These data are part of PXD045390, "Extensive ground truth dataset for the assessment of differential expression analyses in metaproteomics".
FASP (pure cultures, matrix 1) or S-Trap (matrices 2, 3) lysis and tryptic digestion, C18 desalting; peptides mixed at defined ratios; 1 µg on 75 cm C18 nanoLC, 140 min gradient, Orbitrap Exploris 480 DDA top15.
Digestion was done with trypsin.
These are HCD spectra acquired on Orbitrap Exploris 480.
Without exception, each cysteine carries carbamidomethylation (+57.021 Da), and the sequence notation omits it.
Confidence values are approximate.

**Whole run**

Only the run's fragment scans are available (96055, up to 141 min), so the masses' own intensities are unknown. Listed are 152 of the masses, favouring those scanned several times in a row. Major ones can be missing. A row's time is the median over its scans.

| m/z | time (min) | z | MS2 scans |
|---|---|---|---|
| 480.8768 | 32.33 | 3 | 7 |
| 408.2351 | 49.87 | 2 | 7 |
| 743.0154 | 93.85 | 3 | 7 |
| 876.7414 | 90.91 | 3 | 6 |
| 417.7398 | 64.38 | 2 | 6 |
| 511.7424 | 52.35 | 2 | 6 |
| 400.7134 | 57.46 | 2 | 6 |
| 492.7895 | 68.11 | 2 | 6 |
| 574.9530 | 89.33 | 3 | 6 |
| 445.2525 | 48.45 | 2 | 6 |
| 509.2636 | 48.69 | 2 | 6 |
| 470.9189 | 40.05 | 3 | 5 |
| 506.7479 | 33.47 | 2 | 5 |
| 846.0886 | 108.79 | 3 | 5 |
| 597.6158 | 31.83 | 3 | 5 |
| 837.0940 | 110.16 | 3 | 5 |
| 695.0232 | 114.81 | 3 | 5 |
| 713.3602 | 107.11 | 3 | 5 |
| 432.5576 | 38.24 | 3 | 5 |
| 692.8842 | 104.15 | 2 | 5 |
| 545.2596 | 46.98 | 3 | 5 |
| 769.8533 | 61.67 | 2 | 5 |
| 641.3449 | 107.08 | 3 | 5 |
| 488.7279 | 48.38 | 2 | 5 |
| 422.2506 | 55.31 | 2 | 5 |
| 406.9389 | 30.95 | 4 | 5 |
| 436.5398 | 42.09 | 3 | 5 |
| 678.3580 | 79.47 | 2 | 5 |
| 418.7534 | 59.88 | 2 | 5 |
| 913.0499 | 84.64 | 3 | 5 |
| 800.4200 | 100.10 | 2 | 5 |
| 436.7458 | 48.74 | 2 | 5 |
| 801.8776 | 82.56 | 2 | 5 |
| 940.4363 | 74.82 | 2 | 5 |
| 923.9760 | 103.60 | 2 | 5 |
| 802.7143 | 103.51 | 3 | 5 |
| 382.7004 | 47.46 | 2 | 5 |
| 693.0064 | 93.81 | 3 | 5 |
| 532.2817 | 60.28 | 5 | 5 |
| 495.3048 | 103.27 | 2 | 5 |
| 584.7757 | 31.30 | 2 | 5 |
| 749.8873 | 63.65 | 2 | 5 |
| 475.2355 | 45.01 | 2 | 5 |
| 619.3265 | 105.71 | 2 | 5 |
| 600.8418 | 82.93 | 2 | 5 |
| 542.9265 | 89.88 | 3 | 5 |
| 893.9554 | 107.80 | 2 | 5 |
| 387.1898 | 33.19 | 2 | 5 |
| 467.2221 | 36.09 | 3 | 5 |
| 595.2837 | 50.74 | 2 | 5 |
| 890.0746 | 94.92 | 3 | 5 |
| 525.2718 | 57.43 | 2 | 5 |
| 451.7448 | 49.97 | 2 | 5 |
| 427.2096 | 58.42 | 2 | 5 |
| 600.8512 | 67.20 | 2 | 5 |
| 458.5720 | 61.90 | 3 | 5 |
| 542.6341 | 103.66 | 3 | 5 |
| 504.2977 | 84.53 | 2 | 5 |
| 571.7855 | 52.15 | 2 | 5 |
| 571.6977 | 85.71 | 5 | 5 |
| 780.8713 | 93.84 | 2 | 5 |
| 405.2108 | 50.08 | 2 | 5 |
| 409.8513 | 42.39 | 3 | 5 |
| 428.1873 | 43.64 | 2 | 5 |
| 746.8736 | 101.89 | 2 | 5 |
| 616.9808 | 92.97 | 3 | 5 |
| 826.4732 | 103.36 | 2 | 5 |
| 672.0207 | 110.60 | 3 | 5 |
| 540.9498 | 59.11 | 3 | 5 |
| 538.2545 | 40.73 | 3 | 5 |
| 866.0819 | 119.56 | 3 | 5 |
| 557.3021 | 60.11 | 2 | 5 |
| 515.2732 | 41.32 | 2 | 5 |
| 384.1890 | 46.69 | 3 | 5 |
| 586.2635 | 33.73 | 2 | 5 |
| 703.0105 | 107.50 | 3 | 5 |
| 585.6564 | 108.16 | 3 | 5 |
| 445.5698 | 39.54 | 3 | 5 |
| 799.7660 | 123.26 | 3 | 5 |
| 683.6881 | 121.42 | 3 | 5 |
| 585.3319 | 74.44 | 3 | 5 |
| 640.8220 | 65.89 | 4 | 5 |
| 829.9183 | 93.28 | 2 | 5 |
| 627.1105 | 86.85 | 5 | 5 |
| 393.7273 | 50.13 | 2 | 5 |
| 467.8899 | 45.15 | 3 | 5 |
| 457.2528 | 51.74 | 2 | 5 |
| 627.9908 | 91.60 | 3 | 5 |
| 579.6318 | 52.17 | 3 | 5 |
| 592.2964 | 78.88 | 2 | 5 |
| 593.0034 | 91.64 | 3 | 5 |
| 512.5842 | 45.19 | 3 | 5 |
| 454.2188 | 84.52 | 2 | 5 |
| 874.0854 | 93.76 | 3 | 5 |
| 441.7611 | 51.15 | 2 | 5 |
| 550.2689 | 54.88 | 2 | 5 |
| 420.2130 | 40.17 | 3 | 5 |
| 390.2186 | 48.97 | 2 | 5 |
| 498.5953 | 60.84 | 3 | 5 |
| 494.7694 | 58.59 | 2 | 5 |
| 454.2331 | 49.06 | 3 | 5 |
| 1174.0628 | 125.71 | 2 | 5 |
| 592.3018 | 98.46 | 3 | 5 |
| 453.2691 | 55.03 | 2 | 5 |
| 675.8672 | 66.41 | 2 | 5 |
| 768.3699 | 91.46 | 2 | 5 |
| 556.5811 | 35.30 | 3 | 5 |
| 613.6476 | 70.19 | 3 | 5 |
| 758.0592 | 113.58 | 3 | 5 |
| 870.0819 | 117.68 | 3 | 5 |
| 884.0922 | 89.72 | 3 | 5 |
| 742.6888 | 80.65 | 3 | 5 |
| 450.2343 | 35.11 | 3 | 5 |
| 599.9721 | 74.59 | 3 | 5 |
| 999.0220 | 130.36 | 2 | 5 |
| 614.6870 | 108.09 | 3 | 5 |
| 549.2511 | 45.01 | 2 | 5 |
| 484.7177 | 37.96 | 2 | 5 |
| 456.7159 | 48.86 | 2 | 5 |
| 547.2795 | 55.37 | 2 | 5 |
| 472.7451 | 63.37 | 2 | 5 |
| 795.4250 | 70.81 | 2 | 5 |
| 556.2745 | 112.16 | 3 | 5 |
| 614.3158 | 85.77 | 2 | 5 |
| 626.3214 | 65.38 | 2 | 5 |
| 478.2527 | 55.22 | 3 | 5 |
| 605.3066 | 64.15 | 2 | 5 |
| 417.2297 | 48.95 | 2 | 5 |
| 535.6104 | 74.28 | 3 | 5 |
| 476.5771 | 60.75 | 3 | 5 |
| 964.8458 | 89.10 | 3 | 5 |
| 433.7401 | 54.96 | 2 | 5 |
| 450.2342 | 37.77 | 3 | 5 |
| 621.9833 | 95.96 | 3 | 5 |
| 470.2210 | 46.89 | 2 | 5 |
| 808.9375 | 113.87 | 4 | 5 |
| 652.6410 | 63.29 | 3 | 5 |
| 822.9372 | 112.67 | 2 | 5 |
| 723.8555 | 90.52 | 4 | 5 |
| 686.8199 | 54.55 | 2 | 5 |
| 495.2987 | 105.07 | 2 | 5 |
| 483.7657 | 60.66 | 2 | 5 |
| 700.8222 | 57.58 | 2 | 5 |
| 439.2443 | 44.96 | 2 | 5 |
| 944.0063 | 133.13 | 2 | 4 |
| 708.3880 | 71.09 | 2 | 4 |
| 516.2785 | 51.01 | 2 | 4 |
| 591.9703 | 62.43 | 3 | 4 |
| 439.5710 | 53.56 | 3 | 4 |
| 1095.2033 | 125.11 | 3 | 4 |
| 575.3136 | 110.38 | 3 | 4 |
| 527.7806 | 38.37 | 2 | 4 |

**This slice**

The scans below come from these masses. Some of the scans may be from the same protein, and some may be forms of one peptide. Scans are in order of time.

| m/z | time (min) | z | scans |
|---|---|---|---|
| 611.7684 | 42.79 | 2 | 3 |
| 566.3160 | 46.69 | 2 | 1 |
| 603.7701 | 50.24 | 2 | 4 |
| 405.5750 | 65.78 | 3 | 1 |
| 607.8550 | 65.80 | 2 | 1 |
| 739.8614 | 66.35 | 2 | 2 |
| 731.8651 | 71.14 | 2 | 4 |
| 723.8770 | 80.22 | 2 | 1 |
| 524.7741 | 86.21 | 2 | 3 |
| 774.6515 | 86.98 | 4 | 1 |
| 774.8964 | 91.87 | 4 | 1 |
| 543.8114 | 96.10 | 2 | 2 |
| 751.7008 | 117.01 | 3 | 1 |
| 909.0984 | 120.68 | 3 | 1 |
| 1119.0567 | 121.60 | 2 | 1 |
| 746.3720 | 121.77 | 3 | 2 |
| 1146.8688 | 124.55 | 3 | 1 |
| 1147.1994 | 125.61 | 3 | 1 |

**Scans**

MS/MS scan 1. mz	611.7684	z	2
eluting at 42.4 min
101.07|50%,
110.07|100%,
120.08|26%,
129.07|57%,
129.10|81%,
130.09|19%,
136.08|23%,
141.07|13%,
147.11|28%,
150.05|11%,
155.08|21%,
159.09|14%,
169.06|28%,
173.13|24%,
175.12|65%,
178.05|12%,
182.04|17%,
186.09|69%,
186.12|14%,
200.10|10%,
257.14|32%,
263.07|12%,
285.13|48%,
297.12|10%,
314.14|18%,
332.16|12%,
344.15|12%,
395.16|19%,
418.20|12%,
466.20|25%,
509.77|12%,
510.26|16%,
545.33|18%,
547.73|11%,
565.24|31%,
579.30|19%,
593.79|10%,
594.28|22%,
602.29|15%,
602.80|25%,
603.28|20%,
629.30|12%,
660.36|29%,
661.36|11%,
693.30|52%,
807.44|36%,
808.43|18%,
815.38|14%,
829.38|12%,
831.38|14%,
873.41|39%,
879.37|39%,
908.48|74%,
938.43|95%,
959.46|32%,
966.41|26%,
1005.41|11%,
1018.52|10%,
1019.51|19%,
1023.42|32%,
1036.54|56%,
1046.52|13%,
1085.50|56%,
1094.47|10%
Fragment matches: y1 at 175.12; b2 at 129.07; y5 at 693.30; a2 at 101.07; y6 at 879.37; y8 at 1023.42; y4 at 565.24; y7 at 966.41; y6-CH4SO at 815.38; immonium W at 159.09; y5-CH4SO at 629.30; y3 at 418.20; b5 at 344.15; y8-H2O at 1005.41; y9^2 at 547.73; b3 at 200.10; y9 at 1094.47
First choice: GAAGSWQM[Oxidation]ENR
Conf.: 99%
Protein: Dehydrogenase/reductase (RL2772, Q1MFL3, Rhizobium johnstonii)
Further peaks fit a co-eluting peptide: GQQTFDEIKR (2+), giving b2 at 186.09; b3 at 314.14; y5 at 660.36; y7 at 908.48; y8 at 1036.54

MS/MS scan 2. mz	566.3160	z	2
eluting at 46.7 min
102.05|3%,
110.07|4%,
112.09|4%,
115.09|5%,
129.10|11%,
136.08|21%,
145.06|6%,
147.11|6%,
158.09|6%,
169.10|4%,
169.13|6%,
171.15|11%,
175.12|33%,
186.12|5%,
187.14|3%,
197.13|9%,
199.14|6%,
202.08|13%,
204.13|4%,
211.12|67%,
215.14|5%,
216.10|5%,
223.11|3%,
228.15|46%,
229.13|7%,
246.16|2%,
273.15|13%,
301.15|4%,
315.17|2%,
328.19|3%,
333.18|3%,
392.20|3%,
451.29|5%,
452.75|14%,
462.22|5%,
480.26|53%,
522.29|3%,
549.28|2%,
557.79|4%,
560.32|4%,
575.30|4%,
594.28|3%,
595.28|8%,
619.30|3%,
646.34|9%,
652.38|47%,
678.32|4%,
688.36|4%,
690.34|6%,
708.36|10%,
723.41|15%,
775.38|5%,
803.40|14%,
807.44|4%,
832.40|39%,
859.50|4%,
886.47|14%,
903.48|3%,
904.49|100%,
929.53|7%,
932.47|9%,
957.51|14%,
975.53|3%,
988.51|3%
Fragment matches: y8 at 904.49; b2-NH3 at 211.12; y4 at 480.26; b6 at 652.38; b2 at 228.15; y1 at 175.12; immonium Y at 136.08; b7 at 723.41; y8^2 at 452.75; b9 at 957.51; b8 at 886.47; y6 at 708.36; int(PV) at 197.13; y5 at 595.28; y2-NH3 at 229.13; int(PV-CO) at 169.13; y1-NH3 at 158.09; y7 at 807.44; immonium R-NH3 at 112.09; int(VID) at 328.19; y9-NH3^2 at 522.29; y2 at 246.16
First choice: ARPVIDAYAR
Conf.: 99%
Protein: Dehydrogenase/reductase (RL2772, Q1MFL3, Rhizobium johnstonii)
Further peaks fit a co-eluting peptide: SGGVGEAIEEGK (2+), giving b2 at 145.06; y1 at 147.11; b3 at 202.08; y2 at 204.13; b4 at 301.15; y3 at 333.18; y4 at 462.22; y5 at 575.30; y6 at 646.34; y7 at 775.38; y8 at 832.40

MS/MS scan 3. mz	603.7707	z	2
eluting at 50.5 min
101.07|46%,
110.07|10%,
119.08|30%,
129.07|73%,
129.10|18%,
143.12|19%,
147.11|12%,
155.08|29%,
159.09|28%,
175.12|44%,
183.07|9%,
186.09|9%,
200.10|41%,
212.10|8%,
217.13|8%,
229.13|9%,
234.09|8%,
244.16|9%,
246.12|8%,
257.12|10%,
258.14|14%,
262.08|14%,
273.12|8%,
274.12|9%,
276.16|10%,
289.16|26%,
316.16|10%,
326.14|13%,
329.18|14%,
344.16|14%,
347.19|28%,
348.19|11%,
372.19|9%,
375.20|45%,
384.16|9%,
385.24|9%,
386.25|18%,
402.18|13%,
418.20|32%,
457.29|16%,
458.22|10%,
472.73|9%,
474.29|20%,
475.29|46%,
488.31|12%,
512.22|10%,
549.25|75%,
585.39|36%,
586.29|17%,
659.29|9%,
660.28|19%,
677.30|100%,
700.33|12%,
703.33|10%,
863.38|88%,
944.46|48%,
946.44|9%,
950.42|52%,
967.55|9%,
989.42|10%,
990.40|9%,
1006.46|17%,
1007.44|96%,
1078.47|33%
Relative to scan 1, the neutral mass is about 16.00 Da lighter. Shared peaks include scan 1's b2, b3, b5, y1 and y3. Moved by the same mass: that scan's y4 to 549.25, y5 to 677.30, y6 to 863.38, y7 to 950.42, y8 to 1007.44.
Fragment matches: y5 at 677.30; y8 at 1007.44; y6 at 863.38; y4 at 549.25; b2 at 129.07; y7 at 950.42; a2 at 101.07; y1 at 175.12; b3 at 200.10; y9 at 1078.47; y3 at 418.20; immonium W at 159.09; y2 at 289.16; y5-NH3 at 660.28; b5 at 344.16; b5-H2O at 326.14; int(SWQ) at 402.18; y8-H2O at 989.42; b4 at 257.12; y5-H2O at 659.29
First choice: GAAGSWQMENR
Conf.: 99%
Protein: Dehydrogenase/reductase (RL2772, Q1MFL3, Rhizobium johnstonii)

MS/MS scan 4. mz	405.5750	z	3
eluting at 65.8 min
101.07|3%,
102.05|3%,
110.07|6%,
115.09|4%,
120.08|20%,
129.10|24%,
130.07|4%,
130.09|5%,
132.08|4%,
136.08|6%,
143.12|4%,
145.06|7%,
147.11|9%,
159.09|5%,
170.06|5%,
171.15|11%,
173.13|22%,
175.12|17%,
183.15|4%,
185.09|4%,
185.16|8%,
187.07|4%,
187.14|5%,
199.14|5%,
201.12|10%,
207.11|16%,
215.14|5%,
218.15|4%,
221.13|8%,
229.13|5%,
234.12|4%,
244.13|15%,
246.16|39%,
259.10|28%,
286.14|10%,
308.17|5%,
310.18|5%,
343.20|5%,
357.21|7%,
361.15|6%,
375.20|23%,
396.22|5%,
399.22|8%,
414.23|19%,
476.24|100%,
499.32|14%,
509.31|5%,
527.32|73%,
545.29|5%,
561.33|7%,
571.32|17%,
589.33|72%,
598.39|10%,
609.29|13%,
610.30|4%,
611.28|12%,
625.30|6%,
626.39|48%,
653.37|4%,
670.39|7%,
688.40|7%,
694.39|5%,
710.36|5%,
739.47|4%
Fragment matches: y4 at 476.24; b5 at 527.32; y5 at 589.33; b6 at 626.39; y2 at 246.16; y3 at 375.20; b4 at 414.23; y5-H2O at 571.32; y1 at 175.12; b2 at 244.13; a5 at 499.32; a6 at 598.39; int(DLG) at 286.14; int(DLGI) at 399.22; y6-H2O at 670.39; b3 at 357.21; y6 at 688.40; b5-H2O at 509.31; y2-NH3 at 229.13; int(LT) at 215.14; int(LT-CO) at 187.14; b4-H2O at 396.22; b7 at 739.47; immonium E at 102.05
First choice: KDLGIVLTEAR
Conf.: 99%
Protein: Dehydrogenase/reductase (RL2772, Q1MFL3, Rhizobium johnstonii)

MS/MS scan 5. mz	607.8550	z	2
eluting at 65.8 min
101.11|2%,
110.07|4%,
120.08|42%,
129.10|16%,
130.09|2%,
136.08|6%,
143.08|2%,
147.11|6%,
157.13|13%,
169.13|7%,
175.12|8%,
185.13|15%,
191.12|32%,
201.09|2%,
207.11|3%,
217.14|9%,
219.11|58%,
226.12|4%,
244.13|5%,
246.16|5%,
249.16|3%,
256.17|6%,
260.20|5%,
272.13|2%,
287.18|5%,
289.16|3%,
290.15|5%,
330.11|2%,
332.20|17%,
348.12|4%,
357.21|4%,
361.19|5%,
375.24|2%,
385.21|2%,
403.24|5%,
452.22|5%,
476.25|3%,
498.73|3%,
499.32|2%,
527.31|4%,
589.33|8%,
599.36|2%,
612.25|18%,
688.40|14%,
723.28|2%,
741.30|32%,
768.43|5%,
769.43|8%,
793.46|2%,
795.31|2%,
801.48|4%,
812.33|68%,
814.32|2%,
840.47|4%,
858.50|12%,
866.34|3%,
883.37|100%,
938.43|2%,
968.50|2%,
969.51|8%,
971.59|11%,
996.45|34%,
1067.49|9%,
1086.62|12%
Same neutral mass as scan 4, at another charge and at about the same time. The peaks in common include scan 4's b2, b3, b5, y1, y2, y4, y5 and y6.
Fragment matches: y6 at 688.40; y8 at 858.50; y10 at 1086.62; y9 at 971.59; y1 at 175.12; y5 at 589.33; b2 at 244.13; y2 at 246.16; b3 at 357.21; y7 at 801.48; b2-H2O at 226.12; b5 at 527.31; y4 at 476.25; a5 at 499.32; a1 at 101.11
First choice: KDLGIVLTEAR
Conf.: 90%
Protein: Dehydrogenase/reductase (RL2772, Q1MFL3, Rhizobium johnstonii)
Further peaks fit a co-eluting peptide: FAIAAECYNR (2+), giving b2 at 219.11; y2 at 289.16; b3 at 332.20; b4 at 403.24; y3 at 452.22; y4 at 612.25; y5 at 741.30; y6 at 812.33; y7 at 883.37; y8 at 996.45; y9 at 1067.49

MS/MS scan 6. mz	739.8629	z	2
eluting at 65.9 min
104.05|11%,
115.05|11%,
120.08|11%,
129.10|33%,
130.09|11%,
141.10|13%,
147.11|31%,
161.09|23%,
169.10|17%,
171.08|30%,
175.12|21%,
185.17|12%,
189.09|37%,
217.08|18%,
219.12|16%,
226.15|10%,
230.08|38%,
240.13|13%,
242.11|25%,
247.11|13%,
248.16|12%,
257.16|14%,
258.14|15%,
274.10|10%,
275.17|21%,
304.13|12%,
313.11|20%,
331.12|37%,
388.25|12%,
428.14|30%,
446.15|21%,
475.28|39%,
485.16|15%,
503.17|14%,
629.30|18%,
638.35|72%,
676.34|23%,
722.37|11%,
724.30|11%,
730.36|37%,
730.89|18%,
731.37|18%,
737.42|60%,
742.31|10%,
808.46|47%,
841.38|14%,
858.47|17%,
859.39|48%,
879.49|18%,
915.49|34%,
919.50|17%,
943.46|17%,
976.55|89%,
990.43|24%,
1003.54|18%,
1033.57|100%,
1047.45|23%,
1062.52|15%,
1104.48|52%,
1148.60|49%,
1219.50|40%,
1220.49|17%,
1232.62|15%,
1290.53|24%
Fragment matches: y10 at 1033.57; y9 at 976.55; y5 at 638.35; y6 at 737.42; y7 at 808.46; y4 at 475.28; b3 at 230.08; b4 at 331.12; precursor-H2O^2 at 730.36; y1-H2O at 129.10; y1 at 147.11; b5-NH3 at 428.14; y2 at 275.17; b4-H2O at 313.11; int(DT) at 217.08; y8 at 879.49; int(PA) at 169.10; y2-NH3 at 258.14; b6-NH3 at 485.16; y2-H2O at 257.16; int(PA-CO) at 141.10; int(PAA) at 240.13; y3 at 388.25; b9-NH3 at 724.30; b2 at 115.05; y1-NH3 at 130.09; int(GDT) at 274.10
First choice: GGDTNGPAAVYSIQK selected as M+1
Conf.: 90%
Protein: Probable periplasmic binding protein of glycerol tranporter (pRL90080, Q1M8Q0, Rhizobium johnstonii)
Further peaks fit a co-eluting peptide: TSADGGMETSYGFR (2+), giving y1 at 175.12; b2 at 189.09; y5 at 629.30; y7 at 859.39; y8 at 990.43; y9 at 1047.45; y10 at 1104.48; y11 at 1219.50; y12 at 1290.53

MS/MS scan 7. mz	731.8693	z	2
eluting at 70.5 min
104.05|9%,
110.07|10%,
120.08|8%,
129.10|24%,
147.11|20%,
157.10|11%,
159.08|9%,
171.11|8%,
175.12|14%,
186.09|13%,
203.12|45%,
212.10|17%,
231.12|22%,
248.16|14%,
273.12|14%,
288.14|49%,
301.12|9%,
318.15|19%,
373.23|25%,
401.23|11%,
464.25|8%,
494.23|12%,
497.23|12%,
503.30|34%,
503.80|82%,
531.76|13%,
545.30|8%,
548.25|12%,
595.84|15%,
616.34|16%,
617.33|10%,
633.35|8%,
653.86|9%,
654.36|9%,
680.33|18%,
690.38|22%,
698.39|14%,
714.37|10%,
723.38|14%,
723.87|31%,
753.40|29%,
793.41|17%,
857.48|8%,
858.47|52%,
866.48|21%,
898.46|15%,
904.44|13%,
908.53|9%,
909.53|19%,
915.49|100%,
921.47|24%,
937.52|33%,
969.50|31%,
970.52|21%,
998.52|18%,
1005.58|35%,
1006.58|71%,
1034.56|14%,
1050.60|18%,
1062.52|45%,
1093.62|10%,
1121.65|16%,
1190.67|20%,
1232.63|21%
Fragment matches: y10 at 915.49; y9 at 858.47; b3 at 288.14; y11 at 1062.52; a2 at 203.12; y1-H2O at 129.10; y7 at 690.38; b2 at 231.12; y13 at 1232.63; y1 at 147.11; int(GLM[Oxidation]) at 318.15; y11-CH4SO at 998.52; y10-NH3 at 898.46; y2 at 248.16; int(SGQ) at 273.12; y11^2 at 531.76; b5 at 548.25; immonium M at 104.05; y6 at 633.35
First choice: MVGLM[Oxidation]GPAGSGQLTK
Conf.: 99%
Protein: Dehydrogenase/reductase (RL2772, Q1MFL3, Rhizobium johnstonii)

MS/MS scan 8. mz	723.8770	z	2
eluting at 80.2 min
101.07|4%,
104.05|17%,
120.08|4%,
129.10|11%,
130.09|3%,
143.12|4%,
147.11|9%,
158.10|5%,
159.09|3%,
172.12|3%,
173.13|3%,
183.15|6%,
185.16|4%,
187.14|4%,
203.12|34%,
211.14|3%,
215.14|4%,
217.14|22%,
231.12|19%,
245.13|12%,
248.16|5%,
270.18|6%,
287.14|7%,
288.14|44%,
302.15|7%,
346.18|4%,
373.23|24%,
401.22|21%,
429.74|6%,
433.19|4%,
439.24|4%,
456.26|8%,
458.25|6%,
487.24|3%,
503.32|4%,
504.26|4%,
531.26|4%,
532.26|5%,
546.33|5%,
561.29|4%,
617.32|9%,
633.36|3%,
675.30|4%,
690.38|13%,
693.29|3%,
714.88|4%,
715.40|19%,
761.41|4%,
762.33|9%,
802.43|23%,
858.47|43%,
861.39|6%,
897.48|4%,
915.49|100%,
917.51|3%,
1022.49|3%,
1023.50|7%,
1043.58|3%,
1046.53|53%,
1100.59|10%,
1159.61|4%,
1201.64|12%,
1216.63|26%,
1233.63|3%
Relative to scan 7, the neutral mass is about 15.98 Da lighter. Shared peaks include scan 7's b2, b3, y1, y2, y6, y7, y9 and y10. Moved by the same mass: that scan's b5 to 532.26, y11 to 1046.53, y13 to 1216.63.
Fragment matches: y10 at 915.49; y11 at 1046.53; b3 at 288.14; y9 at 858.47; a2 at 203.12; y13 at 1216.63; a4 at 373.23; b4 at 401.22; b2 at 231.12; immonium M at 104.05; y7 at 690.38; y1-H2O at 129.10; y1 at 147.11; int(GLM) at 302.15; y10^2 at 458.25; int(VGL) at 270.18; y9^2 at 429.74; y2 at 248.16; y5 at 546.33; b5 at 532.26; y10-H2O at 897.48; int(LT) at 215.14; immonium Q at 101.07; y12 at 1159.61; precursor-H2O^2 at 714.88; y8 at 761.41; int(LT-CO) at 187.14; y6 at 633.36; y1-NH3 at 130.09
First choice: MVGLMGPAGSGQLTK
Conf.: 99%
Protein: Dehydrogenase/reductase (RL2772, Q1MFL3, Rhizobium johnstonii)
Further peaks fit a co-eluting peptide: MLTGQLSPDSGIVK (2+), giving b2 at 245.13; b3 at 346.18; b5 at 531.26; y7 at 715.40; y8 at 802.43; y10 at 1043.58; y11 at 1100.59; y12 at 1201.64

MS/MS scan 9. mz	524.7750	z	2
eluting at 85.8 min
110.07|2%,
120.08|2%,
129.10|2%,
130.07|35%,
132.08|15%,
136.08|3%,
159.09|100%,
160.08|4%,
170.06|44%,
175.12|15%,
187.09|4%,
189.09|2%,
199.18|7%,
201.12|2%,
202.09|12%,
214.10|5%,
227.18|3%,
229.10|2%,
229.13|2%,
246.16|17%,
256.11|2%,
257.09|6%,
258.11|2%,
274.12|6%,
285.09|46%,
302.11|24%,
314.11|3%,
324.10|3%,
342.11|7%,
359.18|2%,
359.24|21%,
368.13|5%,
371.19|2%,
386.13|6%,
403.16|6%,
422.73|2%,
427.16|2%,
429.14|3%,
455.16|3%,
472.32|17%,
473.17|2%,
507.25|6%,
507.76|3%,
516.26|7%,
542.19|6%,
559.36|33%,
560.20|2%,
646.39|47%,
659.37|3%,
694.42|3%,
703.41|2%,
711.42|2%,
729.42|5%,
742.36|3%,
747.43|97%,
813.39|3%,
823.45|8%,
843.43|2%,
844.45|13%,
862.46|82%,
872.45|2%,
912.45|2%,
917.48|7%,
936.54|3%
Fragment matches: immonium W at 159.09; y7 at 747.43; y8 at 862.46; y6 at 646.39; y5 at 559.36; b2 at 302.11; y3 at 359.24; y4 at 472.32; y2 at 246.16; y1 at 175.12; y8-H2O at 844.45; int(LL-CO) at 199.18; precursor-NH3^2 at 516.26; a2 at 274.12; b3 at 403.16; y7-H2O at 729.42; int(LL) at 227.18; int(TS) at 189.09; y8-H2O^2 at 422.73; int(SL) at 201.12
First choice: WDTSSLLAR
Conf.: 99%
Protein: Dehydrogenase/reductase (RL2772, Q1MFL3, Rhizobium johnstonii)

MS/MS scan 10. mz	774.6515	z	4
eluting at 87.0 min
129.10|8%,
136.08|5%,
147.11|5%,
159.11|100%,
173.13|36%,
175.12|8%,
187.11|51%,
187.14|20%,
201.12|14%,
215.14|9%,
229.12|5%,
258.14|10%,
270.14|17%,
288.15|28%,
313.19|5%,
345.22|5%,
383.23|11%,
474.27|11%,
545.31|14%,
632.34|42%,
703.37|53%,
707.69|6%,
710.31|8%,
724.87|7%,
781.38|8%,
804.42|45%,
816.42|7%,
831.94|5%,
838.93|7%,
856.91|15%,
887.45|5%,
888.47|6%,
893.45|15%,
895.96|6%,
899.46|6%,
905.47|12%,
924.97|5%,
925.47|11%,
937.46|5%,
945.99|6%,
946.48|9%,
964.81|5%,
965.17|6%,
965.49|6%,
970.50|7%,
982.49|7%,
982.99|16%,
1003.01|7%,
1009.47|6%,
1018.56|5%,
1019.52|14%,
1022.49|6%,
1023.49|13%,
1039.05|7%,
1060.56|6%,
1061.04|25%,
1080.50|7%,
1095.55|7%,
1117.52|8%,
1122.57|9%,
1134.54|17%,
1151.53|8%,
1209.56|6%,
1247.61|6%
Fragment matches: a2 at 159.11; y7 at 703.37; b2 at 187.11; y8 at 804.42; y6 at 632.34; int(VT-CO) at 173.13; b3 at 288.15; int(TL-CO) at 187.14; b3-H2O at 270.14; y11 at 1134.54; int(VT) at 201.12; y10 at 1019.52; y5 at 545.31; y9 at 905.47; b4-H2O at 383.23; y4 at 474.27; b10-NH3 at 925.47; int(TL) at 215.14; y1 at 175.12; y11-NH3 at 1117.52; b21^2 at 1039.05; y29^3 at 970.50; y12 at 1247.61; y9-H2O at 887.45; int(ID) at 229.12; y3 at 345.22
First choice: SVTLGENGALHGMKPGSVLIDNTTASAEVAR
Conf.: 90%
Protein: Dehydrogenase/reductase (RL2772, Q1MFL3, Rhizobium johnstonii)

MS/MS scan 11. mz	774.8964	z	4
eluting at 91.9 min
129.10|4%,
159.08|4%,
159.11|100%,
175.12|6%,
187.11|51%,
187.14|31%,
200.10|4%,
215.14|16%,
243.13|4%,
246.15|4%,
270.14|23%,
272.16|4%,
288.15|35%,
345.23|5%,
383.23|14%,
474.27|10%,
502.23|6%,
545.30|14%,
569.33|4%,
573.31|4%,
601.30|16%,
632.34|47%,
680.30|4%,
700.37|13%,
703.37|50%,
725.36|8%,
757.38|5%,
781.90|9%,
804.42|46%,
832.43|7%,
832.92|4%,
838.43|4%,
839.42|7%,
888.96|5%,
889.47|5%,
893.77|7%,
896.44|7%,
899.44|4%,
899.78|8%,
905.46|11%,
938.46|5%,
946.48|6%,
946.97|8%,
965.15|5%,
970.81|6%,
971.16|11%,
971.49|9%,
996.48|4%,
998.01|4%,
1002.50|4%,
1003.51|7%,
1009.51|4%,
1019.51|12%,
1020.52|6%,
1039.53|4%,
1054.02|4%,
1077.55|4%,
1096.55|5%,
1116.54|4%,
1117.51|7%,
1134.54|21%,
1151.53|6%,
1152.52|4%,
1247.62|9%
Compared with scan 10, this peptide measures about 0.98 Da heavier. Recurring here: that scan's y5, y6, y7, y8, y9, y10, y11 and y12. Moved by the same mass, divided by the ion's charge: scan 10's b21^2 to 1039.53, y29^3 to 970.81.
Fragment matches: a2 at 159.11; b2 at 187.11; y7 at 703.37; y6 at 632.34; y8 at 804.42; b3 at 288.15; int(TL-CO) at 187.14; b3-H2O at 270.14; y11 at 1134.54; int(TL) at 215.14; y5 at 545.30; b4-H2O at 383.23; y10 at 1019.51; y9 at 905.46; y4 at 474.27; y12 at 1247.62; y27^3+i at 899.78; y11-NH3 at 1117.51; y1 at 175.12; y29^3 at 970.81; y3 at 345.23; b22^2 at 1096.55; y2 at 246.15; b21^2 at 1039.53; y11-H2O at 1116.54; y10-NH3 at 1002.50; int(TLG) at 272.16; y27^3 at 899.44; y21^2 at 1077.55
First choice: SVTLGEN[Deamidated]GALHGMKPGSVLIDNTTASAEVAR
Conf.: 75%
Also possible: other (25%)
Protein: Dehydrogenase/reductase (RL2772, Q1MFL3, Rhizobium johnstonii), if the peptide is right

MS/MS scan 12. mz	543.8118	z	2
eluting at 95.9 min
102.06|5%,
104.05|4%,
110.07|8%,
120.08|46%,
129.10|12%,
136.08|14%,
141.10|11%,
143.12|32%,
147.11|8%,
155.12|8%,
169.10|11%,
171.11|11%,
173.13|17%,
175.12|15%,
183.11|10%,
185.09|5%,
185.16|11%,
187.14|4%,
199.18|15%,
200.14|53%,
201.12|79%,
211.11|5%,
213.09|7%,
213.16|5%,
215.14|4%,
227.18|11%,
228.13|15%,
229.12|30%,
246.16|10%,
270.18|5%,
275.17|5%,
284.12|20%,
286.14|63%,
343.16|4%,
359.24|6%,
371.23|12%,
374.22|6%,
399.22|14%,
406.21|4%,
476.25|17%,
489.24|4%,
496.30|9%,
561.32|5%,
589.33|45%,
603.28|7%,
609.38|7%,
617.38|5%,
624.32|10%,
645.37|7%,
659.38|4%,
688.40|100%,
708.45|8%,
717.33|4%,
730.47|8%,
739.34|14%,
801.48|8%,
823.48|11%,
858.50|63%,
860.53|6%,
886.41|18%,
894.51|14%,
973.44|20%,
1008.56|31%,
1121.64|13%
Against scan 5, this peptide measures about 128.09 Da lighter. Recurring here: that scan's y1, y2, y4, y5, y6, y7 and y8. Moved by the same mass: scan 5's b3 to 229.12 (b2 here), b5 to 399.22 (b4 here).
Fragment matches: y6 at 688.40; a2 at 201.12; b3 at 286.14; y8 at 858.50; y5 at 589.33; int(LG-CO) at 143.12; b2 at 229.12; y4 at 476.25; y1 at 175.12; b4 at 399.22; a4 at 371.23; int(LG) at 171.11; int(IV-CO) at 185.16; y2 at 246.16; y7 at 801.48; int(IV) at 213.16; immonium E at 102.06; b2-H2O at 211.11; int(GIV) at 270.18; int(LT) at 215.14; int(LT-CO) at 187.14
First choice: DLGIVLTEAR
Conf.: 99%
Protein: Dehydrogenase/reductase (RL2772, Q1MFL3, Rhizobium johnstonii)
Further peaks fit a co-eluting peptide: NIDPALNADVLHALR (3+), giving b2 at 228.13; b3 at 343.16; y3 at 359.24; y4 at 496.30; y5 at 609.38; y6 at 708.45; y7 at 823.48; y8 at 894.51; y9 at 1008.56; y10 at 1121.64

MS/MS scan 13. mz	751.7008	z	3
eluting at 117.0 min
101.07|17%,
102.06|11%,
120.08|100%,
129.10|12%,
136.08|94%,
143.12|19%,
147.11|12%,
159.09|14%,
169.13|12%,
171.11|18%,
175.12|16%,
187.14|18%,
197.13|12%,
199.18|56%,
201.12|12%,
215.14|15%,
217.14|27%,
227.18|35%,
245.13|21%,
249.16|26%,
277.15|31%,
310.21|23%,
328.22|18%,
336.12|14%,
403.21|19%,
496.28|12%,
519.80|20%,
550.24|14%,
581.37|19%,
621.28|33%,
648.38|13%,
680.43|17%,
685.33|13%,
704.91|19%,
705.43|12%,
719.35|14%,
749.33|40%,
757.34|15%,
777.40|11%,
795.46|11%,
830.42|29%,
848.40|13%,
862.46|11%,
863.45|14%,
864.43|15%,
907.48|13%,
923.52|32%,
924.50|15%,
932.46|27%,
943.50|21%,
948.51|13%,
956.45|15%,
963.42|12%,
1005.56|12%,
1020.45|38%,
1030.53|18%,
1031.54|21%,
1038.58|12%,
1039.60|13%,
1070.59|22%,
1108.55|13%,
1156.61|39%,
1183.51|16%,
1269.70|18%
Fragment matches: immonium F at 120.08; immonium Y at 136.08; y7 at 749.33; y10 at 1020.45; y6 at 621.28; b9 at 923.52; b3 at 310.21; b10 at 1070.59; y4 at 403.21; b6 at 581.37; b7 at 680.43; immonium Q at 101.07; y11 at 1183.51; y1 at 175.12; y10-CH4SO at 956.45; y5 at 550.24; int(YGD) at 336.12; y8 at 848.40; y7-CH4SO at 685.33; y9 at 963.42; b8 at 795.46
First choice: LPVTAVVDQFYGDVQAM[Oxidation]GGNR
Conf.: 99%
Protein: Dehydrogenase/reductase (RL2772, Q1MFL3, Rhizobium johnstonii)

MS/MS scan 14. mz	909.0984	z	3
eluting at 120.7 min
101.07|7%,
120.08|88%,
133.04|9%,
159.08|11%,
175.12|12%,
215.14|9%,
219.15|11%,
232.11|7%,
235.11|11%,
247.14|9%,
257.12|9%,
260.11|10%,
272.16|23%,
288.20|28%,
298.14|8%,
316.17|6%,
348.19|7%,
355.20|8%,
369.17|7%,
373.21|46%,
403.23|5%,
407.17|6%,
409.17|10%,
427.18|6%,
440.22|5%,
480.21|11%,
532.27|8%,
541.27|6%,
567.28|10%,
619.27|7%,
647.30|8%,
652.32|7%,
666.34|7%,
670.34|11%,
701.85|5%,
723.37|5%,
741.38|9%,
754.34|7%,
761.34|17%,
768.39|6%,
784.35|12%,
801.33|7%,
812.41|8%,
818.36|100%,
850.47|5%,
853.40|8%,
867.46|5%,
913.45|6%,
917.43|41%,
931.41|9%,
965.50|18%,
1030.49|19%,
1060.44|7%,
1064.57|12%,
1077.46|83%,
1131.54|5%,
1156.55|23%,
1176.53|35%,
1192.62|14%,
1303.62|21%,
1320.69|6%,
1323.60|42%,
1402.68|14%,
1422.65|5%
Fragment matches: y7 at 818.36; immonium F at 120.08; y9 at 1077.46; b4 at 373.21; y11 at 1323.60; y8 at 917.43; y10 at 1176.53; y2 at 288.20; b3 at 272.16; b13 at 1156.55; b14 at 1303.62; y6 at 761.34; b15 at 1402.68; y1 at 175.12; b2 at 159.08; int(FV-CO) at 219.15; b7 at 670.34; int(VC) at 260.11; immonium C(cam) at 133.04; b8 at 741.38; int(FV) at 247.14; int(LT) at 215.14; b4-H2O at 355.20; b9 at 812.41; int(PAE) at 298.14; y5 at 647.30; y4 at 532.27; int(VC-CO) at 232.11; y7-NH3 at 801.33; y9-NH3 at 1060.44; int(PAEA) at 369.17; int(FVC) at 407.17; int(PAEAA) at 440.22; y3 at 403.23; b8-H2O at 723.37
First choice: SALTPAEAATGADFVFVCVGNDEDLR
Conf.: 99%
Protein: Dehydrogenase/reductase (RL2772, Q1MFL3, Rhizobium johnstonii)

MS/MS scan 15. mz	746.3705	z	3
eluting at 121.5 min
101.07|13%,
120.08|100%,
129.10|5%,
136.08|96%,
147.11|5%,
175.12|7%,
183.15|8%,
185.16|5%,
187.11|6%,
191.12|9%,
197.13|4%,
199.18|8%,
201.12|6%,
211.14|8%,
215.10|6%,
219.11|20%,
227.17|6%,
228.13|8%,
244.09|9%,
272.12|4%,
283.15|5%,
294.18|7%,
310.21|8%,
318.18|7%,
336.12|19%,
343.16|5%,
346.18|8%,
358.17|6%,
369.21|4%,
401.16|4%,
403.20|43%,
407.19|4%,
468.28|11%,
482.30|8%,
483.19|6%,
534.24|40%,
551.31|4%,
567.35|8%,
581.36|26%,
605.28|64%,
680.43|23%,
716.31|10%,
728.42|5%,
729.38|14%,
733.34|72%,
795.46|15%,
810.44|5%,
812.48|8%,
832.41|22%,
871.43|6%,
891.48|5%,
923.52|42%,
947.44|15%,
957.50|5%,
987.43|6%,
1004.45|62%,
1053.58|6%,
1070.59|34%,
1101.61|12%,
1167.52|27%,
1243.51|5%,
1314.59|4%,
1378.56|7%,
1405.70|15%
Compared with scan 13, the neutral mass is about 15.99 Da lighter. The peaks in common include scan 13's b3, b6, b7, b8, b9, b10, y1 and y4. Moved by the same mass: scan 13's y5 to 534.24, y6 to 605.28, y7 to 733.34, y8 to 832.41, y9 to 947.44.
Fragment matches: immonium F at 120.08; immonium Y at 136.08; y7 at 733.34; y6 at 605.28; y10 at 1004.45; y4 at 403.20; b9 at 923.52; y5 at 534.24; b10 at 1070.59; y11 at 1167.52; b6 at 581.36; b7 at 680.43; y8 at 832.41; int(YGD) at 336.12; b13 at 1405.70; y9 at 947.44; b8 at 795.46; immonium Q at 101.07; int(PVTAV) at 468.28; y7-NH3 at 716.31; int(DQ) at 244.09; b2 at 211.14; a2 at 183.15; int(VQ) at 228.13; int(PVTAVV) at 567.35; b5 at 482.30; y3 at 346.18; b3 at 310.21; y1 at 175.12; int(VD-CO) at 187.11; int(FYGD) at 483.19; int(VD) at 215.10; int(VT) at 201.12; y10-NH3 at 987.43; int(VDQ) at 343.16; int(PV) at 197.13; int(GDV) at 272.12; int(PVTA) at 369.21; y12 at 1314.59
First choice: LPVTAVVDQFYGDVQAMGGNR
Conf.: 99%
Protein: Dehydrogenase/reductase (RL2772, Q1MFL3, Rhizobium johnstonii)

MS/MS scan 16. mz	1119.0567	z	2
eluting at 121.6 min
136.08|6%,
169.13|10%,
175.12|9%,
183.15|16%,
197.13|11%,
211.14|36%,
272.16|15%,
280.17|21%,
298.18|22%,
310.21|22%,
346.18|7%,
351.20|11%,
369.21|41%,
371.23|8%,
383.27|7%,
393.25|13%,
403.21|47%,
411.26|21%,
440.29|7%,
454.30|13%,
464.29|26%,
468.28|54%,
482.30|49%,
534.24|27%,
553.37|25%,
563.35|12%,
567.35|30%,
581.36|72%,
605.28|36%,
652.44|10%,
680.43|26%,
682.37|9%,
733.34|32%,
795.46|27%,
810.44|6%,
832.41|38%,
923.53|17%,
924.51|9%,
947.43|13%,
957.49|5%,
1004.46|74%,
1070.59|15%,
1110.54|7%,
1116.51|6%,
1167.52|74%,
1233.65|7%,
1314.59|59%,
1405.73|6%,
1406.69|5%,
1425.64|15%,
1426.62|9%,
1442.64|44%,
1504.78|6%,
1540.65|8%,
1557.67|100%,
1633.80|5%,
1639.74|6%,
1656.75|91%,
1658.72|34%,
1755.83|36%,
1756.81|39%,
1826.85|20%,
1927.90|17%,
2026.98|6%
Same neutral mass as scan 15, at another charge and at about the same time. Shared peaks include scan 15's y5, y6, y7, y8, y9, y10, y11 and y12.
Fragment matches: y14 at 1557.67; y15 at 1656.75; y10 at 1004.46; y11 at 1167.52; b6 at 581.36; y12 at 1314.59; int(PVTAV) at 468.28; b5 at 482.30; y4 at 403.21; y13 at 1442.64; int(PVTA) at 369.21; y8 at 832.41; y6 at 605.28; b2 at 211.14; y16 at 1755.83; y7 at 733.34; int(PVTAVV) at 567.35; b8 at 795.46; y5 at 534.24; b7 at 680.43; b5-H2O at 464.29; a6 at 553.37; int(PVT) at 298.18; b3 at 310.21; b4 at 411.26; int(PVT-H2O) at 280.17; y17 at 1826.85; b9 at 923.53; y18 at 1927.90; a2 at 183.15; b10 at 1070.59; int(VTA) at 272.16; y9 at 947.43; b4-H2O at 393.25; a5 at 454.30; b6-H2O at 563.35; int(PV) at 197.13; a7 at 652.44; int(PV-CO) at 169.13; y1 at 175.12; int(VTAV) at 371.23; y14-NH3 at 1540.65; y3 at 346.18; a4 at 383.27; precursor-NH3^2 at 1110.54; b11 at 1233.65; b14 at 1504.78; y19 at 2026.98; immonium Y at 136.08
First choice: LPVTAVVDQFYGDVQAMGGNR
Conf.: 99%
Protein: Dehydrogenase/reductase (RL2772, Q1MFL3, Rhizobium johnstonii)

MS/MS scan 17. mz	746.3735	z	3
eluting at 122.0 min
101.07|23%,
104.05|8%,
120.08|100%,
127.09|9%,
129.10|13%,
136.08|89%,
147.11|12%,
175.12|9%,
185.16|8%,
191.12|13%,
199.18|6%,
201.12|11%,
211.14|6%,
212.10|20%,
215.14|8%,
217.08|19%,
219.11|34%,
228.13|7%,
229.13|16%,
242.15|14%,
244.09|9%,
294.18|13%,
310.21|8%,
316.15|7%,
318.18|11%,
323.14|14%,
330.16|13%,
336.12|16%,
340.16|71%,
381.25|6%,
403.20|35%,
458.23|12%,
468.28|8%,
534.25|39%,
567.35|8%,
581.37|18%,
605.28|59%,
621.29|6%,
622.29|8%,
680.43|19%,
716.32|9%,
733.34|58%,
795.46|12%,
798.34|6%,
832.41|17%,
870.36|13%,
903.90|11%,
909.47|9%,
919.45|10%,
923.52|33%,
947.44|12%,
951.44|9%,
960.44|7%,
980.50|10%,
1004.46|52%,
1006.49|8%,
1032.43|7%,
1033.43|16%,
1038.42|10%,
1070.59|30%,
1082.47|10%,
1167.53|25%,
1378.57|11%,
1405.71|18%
Same neutral mass as scan 16, in a different charge state and at about the same time. Recurring here: that scan's y4, y5, y6, y7, y8, y9, y10 and y11.
Fragment matches: immonium F at 120.08; immonium Y at 136.08; y6 at 605.28; y7 at 733.34; y10 at 1004.46; y5 at 534.25; y4 at 403.20; b9 at 923.52; b10 at 1070.59; y11 at 1167.53; immonium Q at 101.07; b7 at 680.43; b6 at 581.37; b13 at 1405.71; y8 at 832.41; int(YGD) at 336.12; y9 at 947.44; b8 at 795.46; int(VT) at 201.12; y1 at 175.12; y7-NH3 at 716.32; int(DQ) at 244.09; immonium M at 104.05; b3 at 310.21; int(PVTAVV) at 567.35; int(VQ) at 228.13; b2 at 211.14
First choice: LPVTAVVDQFYGDVQAMGGNR
Conf.: 99%
Protein: Dehydrogenase/reductase (RL2772, Q1MFL3, Rhizobium johnstonii)

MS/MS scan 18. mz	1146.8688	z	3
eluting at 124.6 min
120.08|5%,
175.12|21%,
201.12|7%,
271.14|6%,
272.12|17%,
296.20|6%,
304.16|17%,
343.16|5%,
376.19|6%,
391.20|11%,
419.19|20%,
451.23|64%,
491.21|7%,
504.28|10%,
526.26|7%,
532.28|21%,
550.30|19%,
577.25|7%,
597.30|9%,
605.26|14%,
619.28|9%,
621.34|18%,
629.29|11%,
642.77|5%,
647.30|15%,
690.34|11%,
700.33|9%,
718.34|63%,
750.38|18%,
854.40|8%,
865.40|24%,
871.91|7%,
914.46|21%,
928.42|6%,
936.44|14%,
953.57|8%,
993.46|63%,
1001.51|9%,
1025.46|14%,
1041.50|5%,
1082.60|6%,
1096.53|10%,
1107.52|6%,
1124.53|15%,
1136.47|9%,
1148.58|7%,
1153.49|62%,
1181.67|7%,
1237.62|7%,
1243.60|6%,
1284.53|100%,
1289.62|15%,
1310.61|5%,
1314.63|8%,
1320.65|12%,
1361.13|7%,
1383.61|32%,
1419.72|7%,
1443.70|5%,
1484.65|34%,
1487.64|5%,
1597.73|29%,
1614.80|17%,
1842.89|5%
Fragment matches: y11 at 1284.53; y3 at 451.23; b7 at 718.34; y9 at 993.46; y10 at 1153.49; y13 at 1484.65; y12 at 1383.61; y14 at 1597.73; y7 at 865.40; y1 at 175.12; b5 at 532.28; b9 at 914.46; b4 at 419.19; y4 at 550.30; y5 at 621.34; y6 at 750.38; y2 at 304.16; b3 at 272.12; b6 at 647.30; y8 at 936.44; a7 at 690.34; a4 at 391.20; b6-H2O at 629.29; a5 at 504.28; y10-NH3 at 1136.47; b7-H2O at 700.33; b14 at 1314.63; y10^2 at 577.25; int(PVSGGQ) at 526.26; int(TV) at 201.12; y27^2 at 1361.13; int(DFID) at 491.21; b13 at 1243.60; int(DFI) at 376.19; int(NGV) at 271.14; y11^2 at 642.77; immonium F at 120.08
First choice: GVDFIDAPVSGGQAGAENGVLTVMCGADEAVFER
Conf.: 99%
Protein: Dehydrogenase/reductase (RL2772, Q1MFL3, Rhizobium johnstonii)

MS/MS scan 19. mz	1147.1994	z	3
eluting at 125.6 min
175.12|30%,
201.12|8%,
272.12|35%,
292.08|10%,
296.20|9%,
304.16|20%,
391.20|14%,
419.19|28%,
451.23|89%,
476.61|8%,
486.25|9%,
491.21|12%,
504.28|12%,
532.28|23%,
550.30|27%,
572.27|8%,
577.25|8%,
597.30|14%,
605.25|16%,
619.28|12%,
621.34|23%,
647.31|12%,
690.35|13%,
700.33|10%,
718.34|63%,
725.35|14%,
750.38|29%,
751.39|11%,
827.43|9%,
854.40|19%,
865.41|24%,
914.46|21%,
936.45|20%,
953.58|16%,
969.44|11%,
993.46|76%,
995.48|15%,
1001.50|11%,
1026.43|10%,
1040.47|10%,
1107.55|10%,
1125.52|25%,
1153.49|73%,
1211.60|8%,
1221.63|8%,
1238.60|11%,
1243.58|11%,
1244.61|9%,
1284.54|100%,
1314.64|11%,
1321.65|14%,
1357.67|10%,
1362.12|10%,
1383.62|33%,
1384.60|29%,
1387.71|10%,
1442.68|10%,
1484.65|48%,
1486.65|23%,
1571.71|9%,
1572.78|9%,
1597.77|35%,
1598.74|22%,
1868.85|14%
Compared with scan 18, the neutral mass is about 0.99 Da heavier. Shared peaks include scan 18's y7, y8, y9, y10, y10^2, y11, y12 and y13.
Fragment matches: y11 at 1284.54; y3 at 451.23; y9 at 993.46; y10 at 1153.49; b7 at 718.34; y13 at 1484.65; b3 at 272.12; y12 at 1383.62; y1 at 175.12; y6 at 750.38; b4 at 419.19; y4 at 550.30; y7 at 865.41; b5 at 532.28; y5 at 621.34; b9 at 914.46; y2 at 304.16; y8 at 936.45; y17 at 1868.85; a7 at 690.35; a5 at 504.28; int(DFID) at 491.21; b6 at 647.31; b10 at 1001.50; b14 at 1314.64; b13 at 1243.58; b16 at 1442.68; b7-H2O at 700.33; int(MC) at 292.08; b17 at 1571.71; int(TV) at 201.12; y10^2 at 577.25
First choice: GVDFIDAPVSGGQAGAEN[Deamidated]GVLTVMCGADEAVFER
Conf.: 85%
Also possible: other (15%)
Protein: Dehydrogenase/reductase (RL2772, Q1MFL3, Rhizobium johnstonii)

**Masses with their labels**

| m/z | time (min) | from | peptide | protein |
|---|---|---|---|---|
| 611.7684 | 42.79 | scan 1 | GAAGSWQM[Oxidation]ENR | Dehydrogenase/reductase (Q1MFL3) |
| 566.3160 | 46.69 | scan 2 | ARPVIDAYAR | Dehydrogenase/reductase (Q1MFL3) |
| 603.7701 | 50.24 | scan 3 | GAAGSWQMENR | Dehydrogenase/reductase (Q1MFL3) |
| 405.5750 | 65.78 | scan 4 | KDLGIVLTEAR | Dehydrogenase/reductase (Q1MFL3) |
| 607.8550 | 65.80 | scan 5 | KDLGIVLTEAR | Dehydrogenase/reductase (Q1MFL3) |
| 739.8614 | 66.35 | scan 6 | GGDTNGPAAVYSIQK selected as M+1 | Probable periplasmic binding protein of glycerol tranporter (Q1M8Q0) |
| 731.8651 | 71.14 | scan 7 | MVGLM[Oxidation]GPAGSGQLTK | Dehydrogenase/reductase (Q1MFL3) |
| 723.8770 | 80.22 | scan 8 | MVGLMGPAGSGQLTK | Dehydrogenase/reductase (Q1MFL3) |
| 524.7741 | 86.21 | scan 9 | WDTSSLLAR | Dehydrogenase/reductase (Q1MFL3) |
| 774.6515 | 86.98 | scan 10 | SVTLGENGALHGMKPGSVLIDNTTASAEVAR | Dehydrogenase/reductase (Q1MFL3) |
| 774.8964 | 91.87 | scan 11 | SVTLGEN[Deamidated]GALHGMKPGSVLIDNTTASAEVAR (uncertain) | Dehydrogenase/reductase (Q1MFL3), if the peptide is right |
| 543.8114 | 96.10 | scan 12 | DLGIVLTEAR | Dehydrogenase/reductase (Q1MFL3) |
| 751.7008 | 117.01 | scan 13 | LPVTAVVDQFYGDVQAM[Oxidation]GGNR | Dehydrogenase/reductase (Q1MFL3) |
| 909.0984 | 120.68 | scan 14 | SALTPAEAATGADFVFVCVGNDEDLR | Dehydrogenase/reductase (Q1MFL3) |
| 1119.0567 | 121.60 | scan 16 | LPVTAVVDQFYGDVQAMGGNR | Dehydrogenase/reductase (Q1MFL3) |
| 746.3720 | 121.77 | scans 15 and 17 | LPVTAVVDQFYGDVQAMGGNR | Dehydrogenase/reductase (Q1MFL3) |
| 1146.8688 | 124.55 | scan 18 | GVDFIDAPVSGGQAGAENGVLTVMCGADEAVFER | Dehydrogenase/reductase (Q1MFL3) |
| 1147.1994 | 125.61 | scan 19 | GVDFIDAPVSGGQAGAEN[Deamidated]GVLTVMCGADEAVFER | Dehydrogenase/reductase (Q1MFL3) |

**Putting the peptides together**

- Scans 1, 2, 3, 4, 5, 7, 8, 9, 10, 12, 13, 14, 15, 16, 17, 18 and 19: 10 peptides of Dehydrogenase/reductase (RL2772, Q1MFL3, Rhizobium johnstonii). These scans cover residues 49-105, 115-173, 211-221, 241-251 and 257-286 of its 289 residues. Scan 11 may belong here too.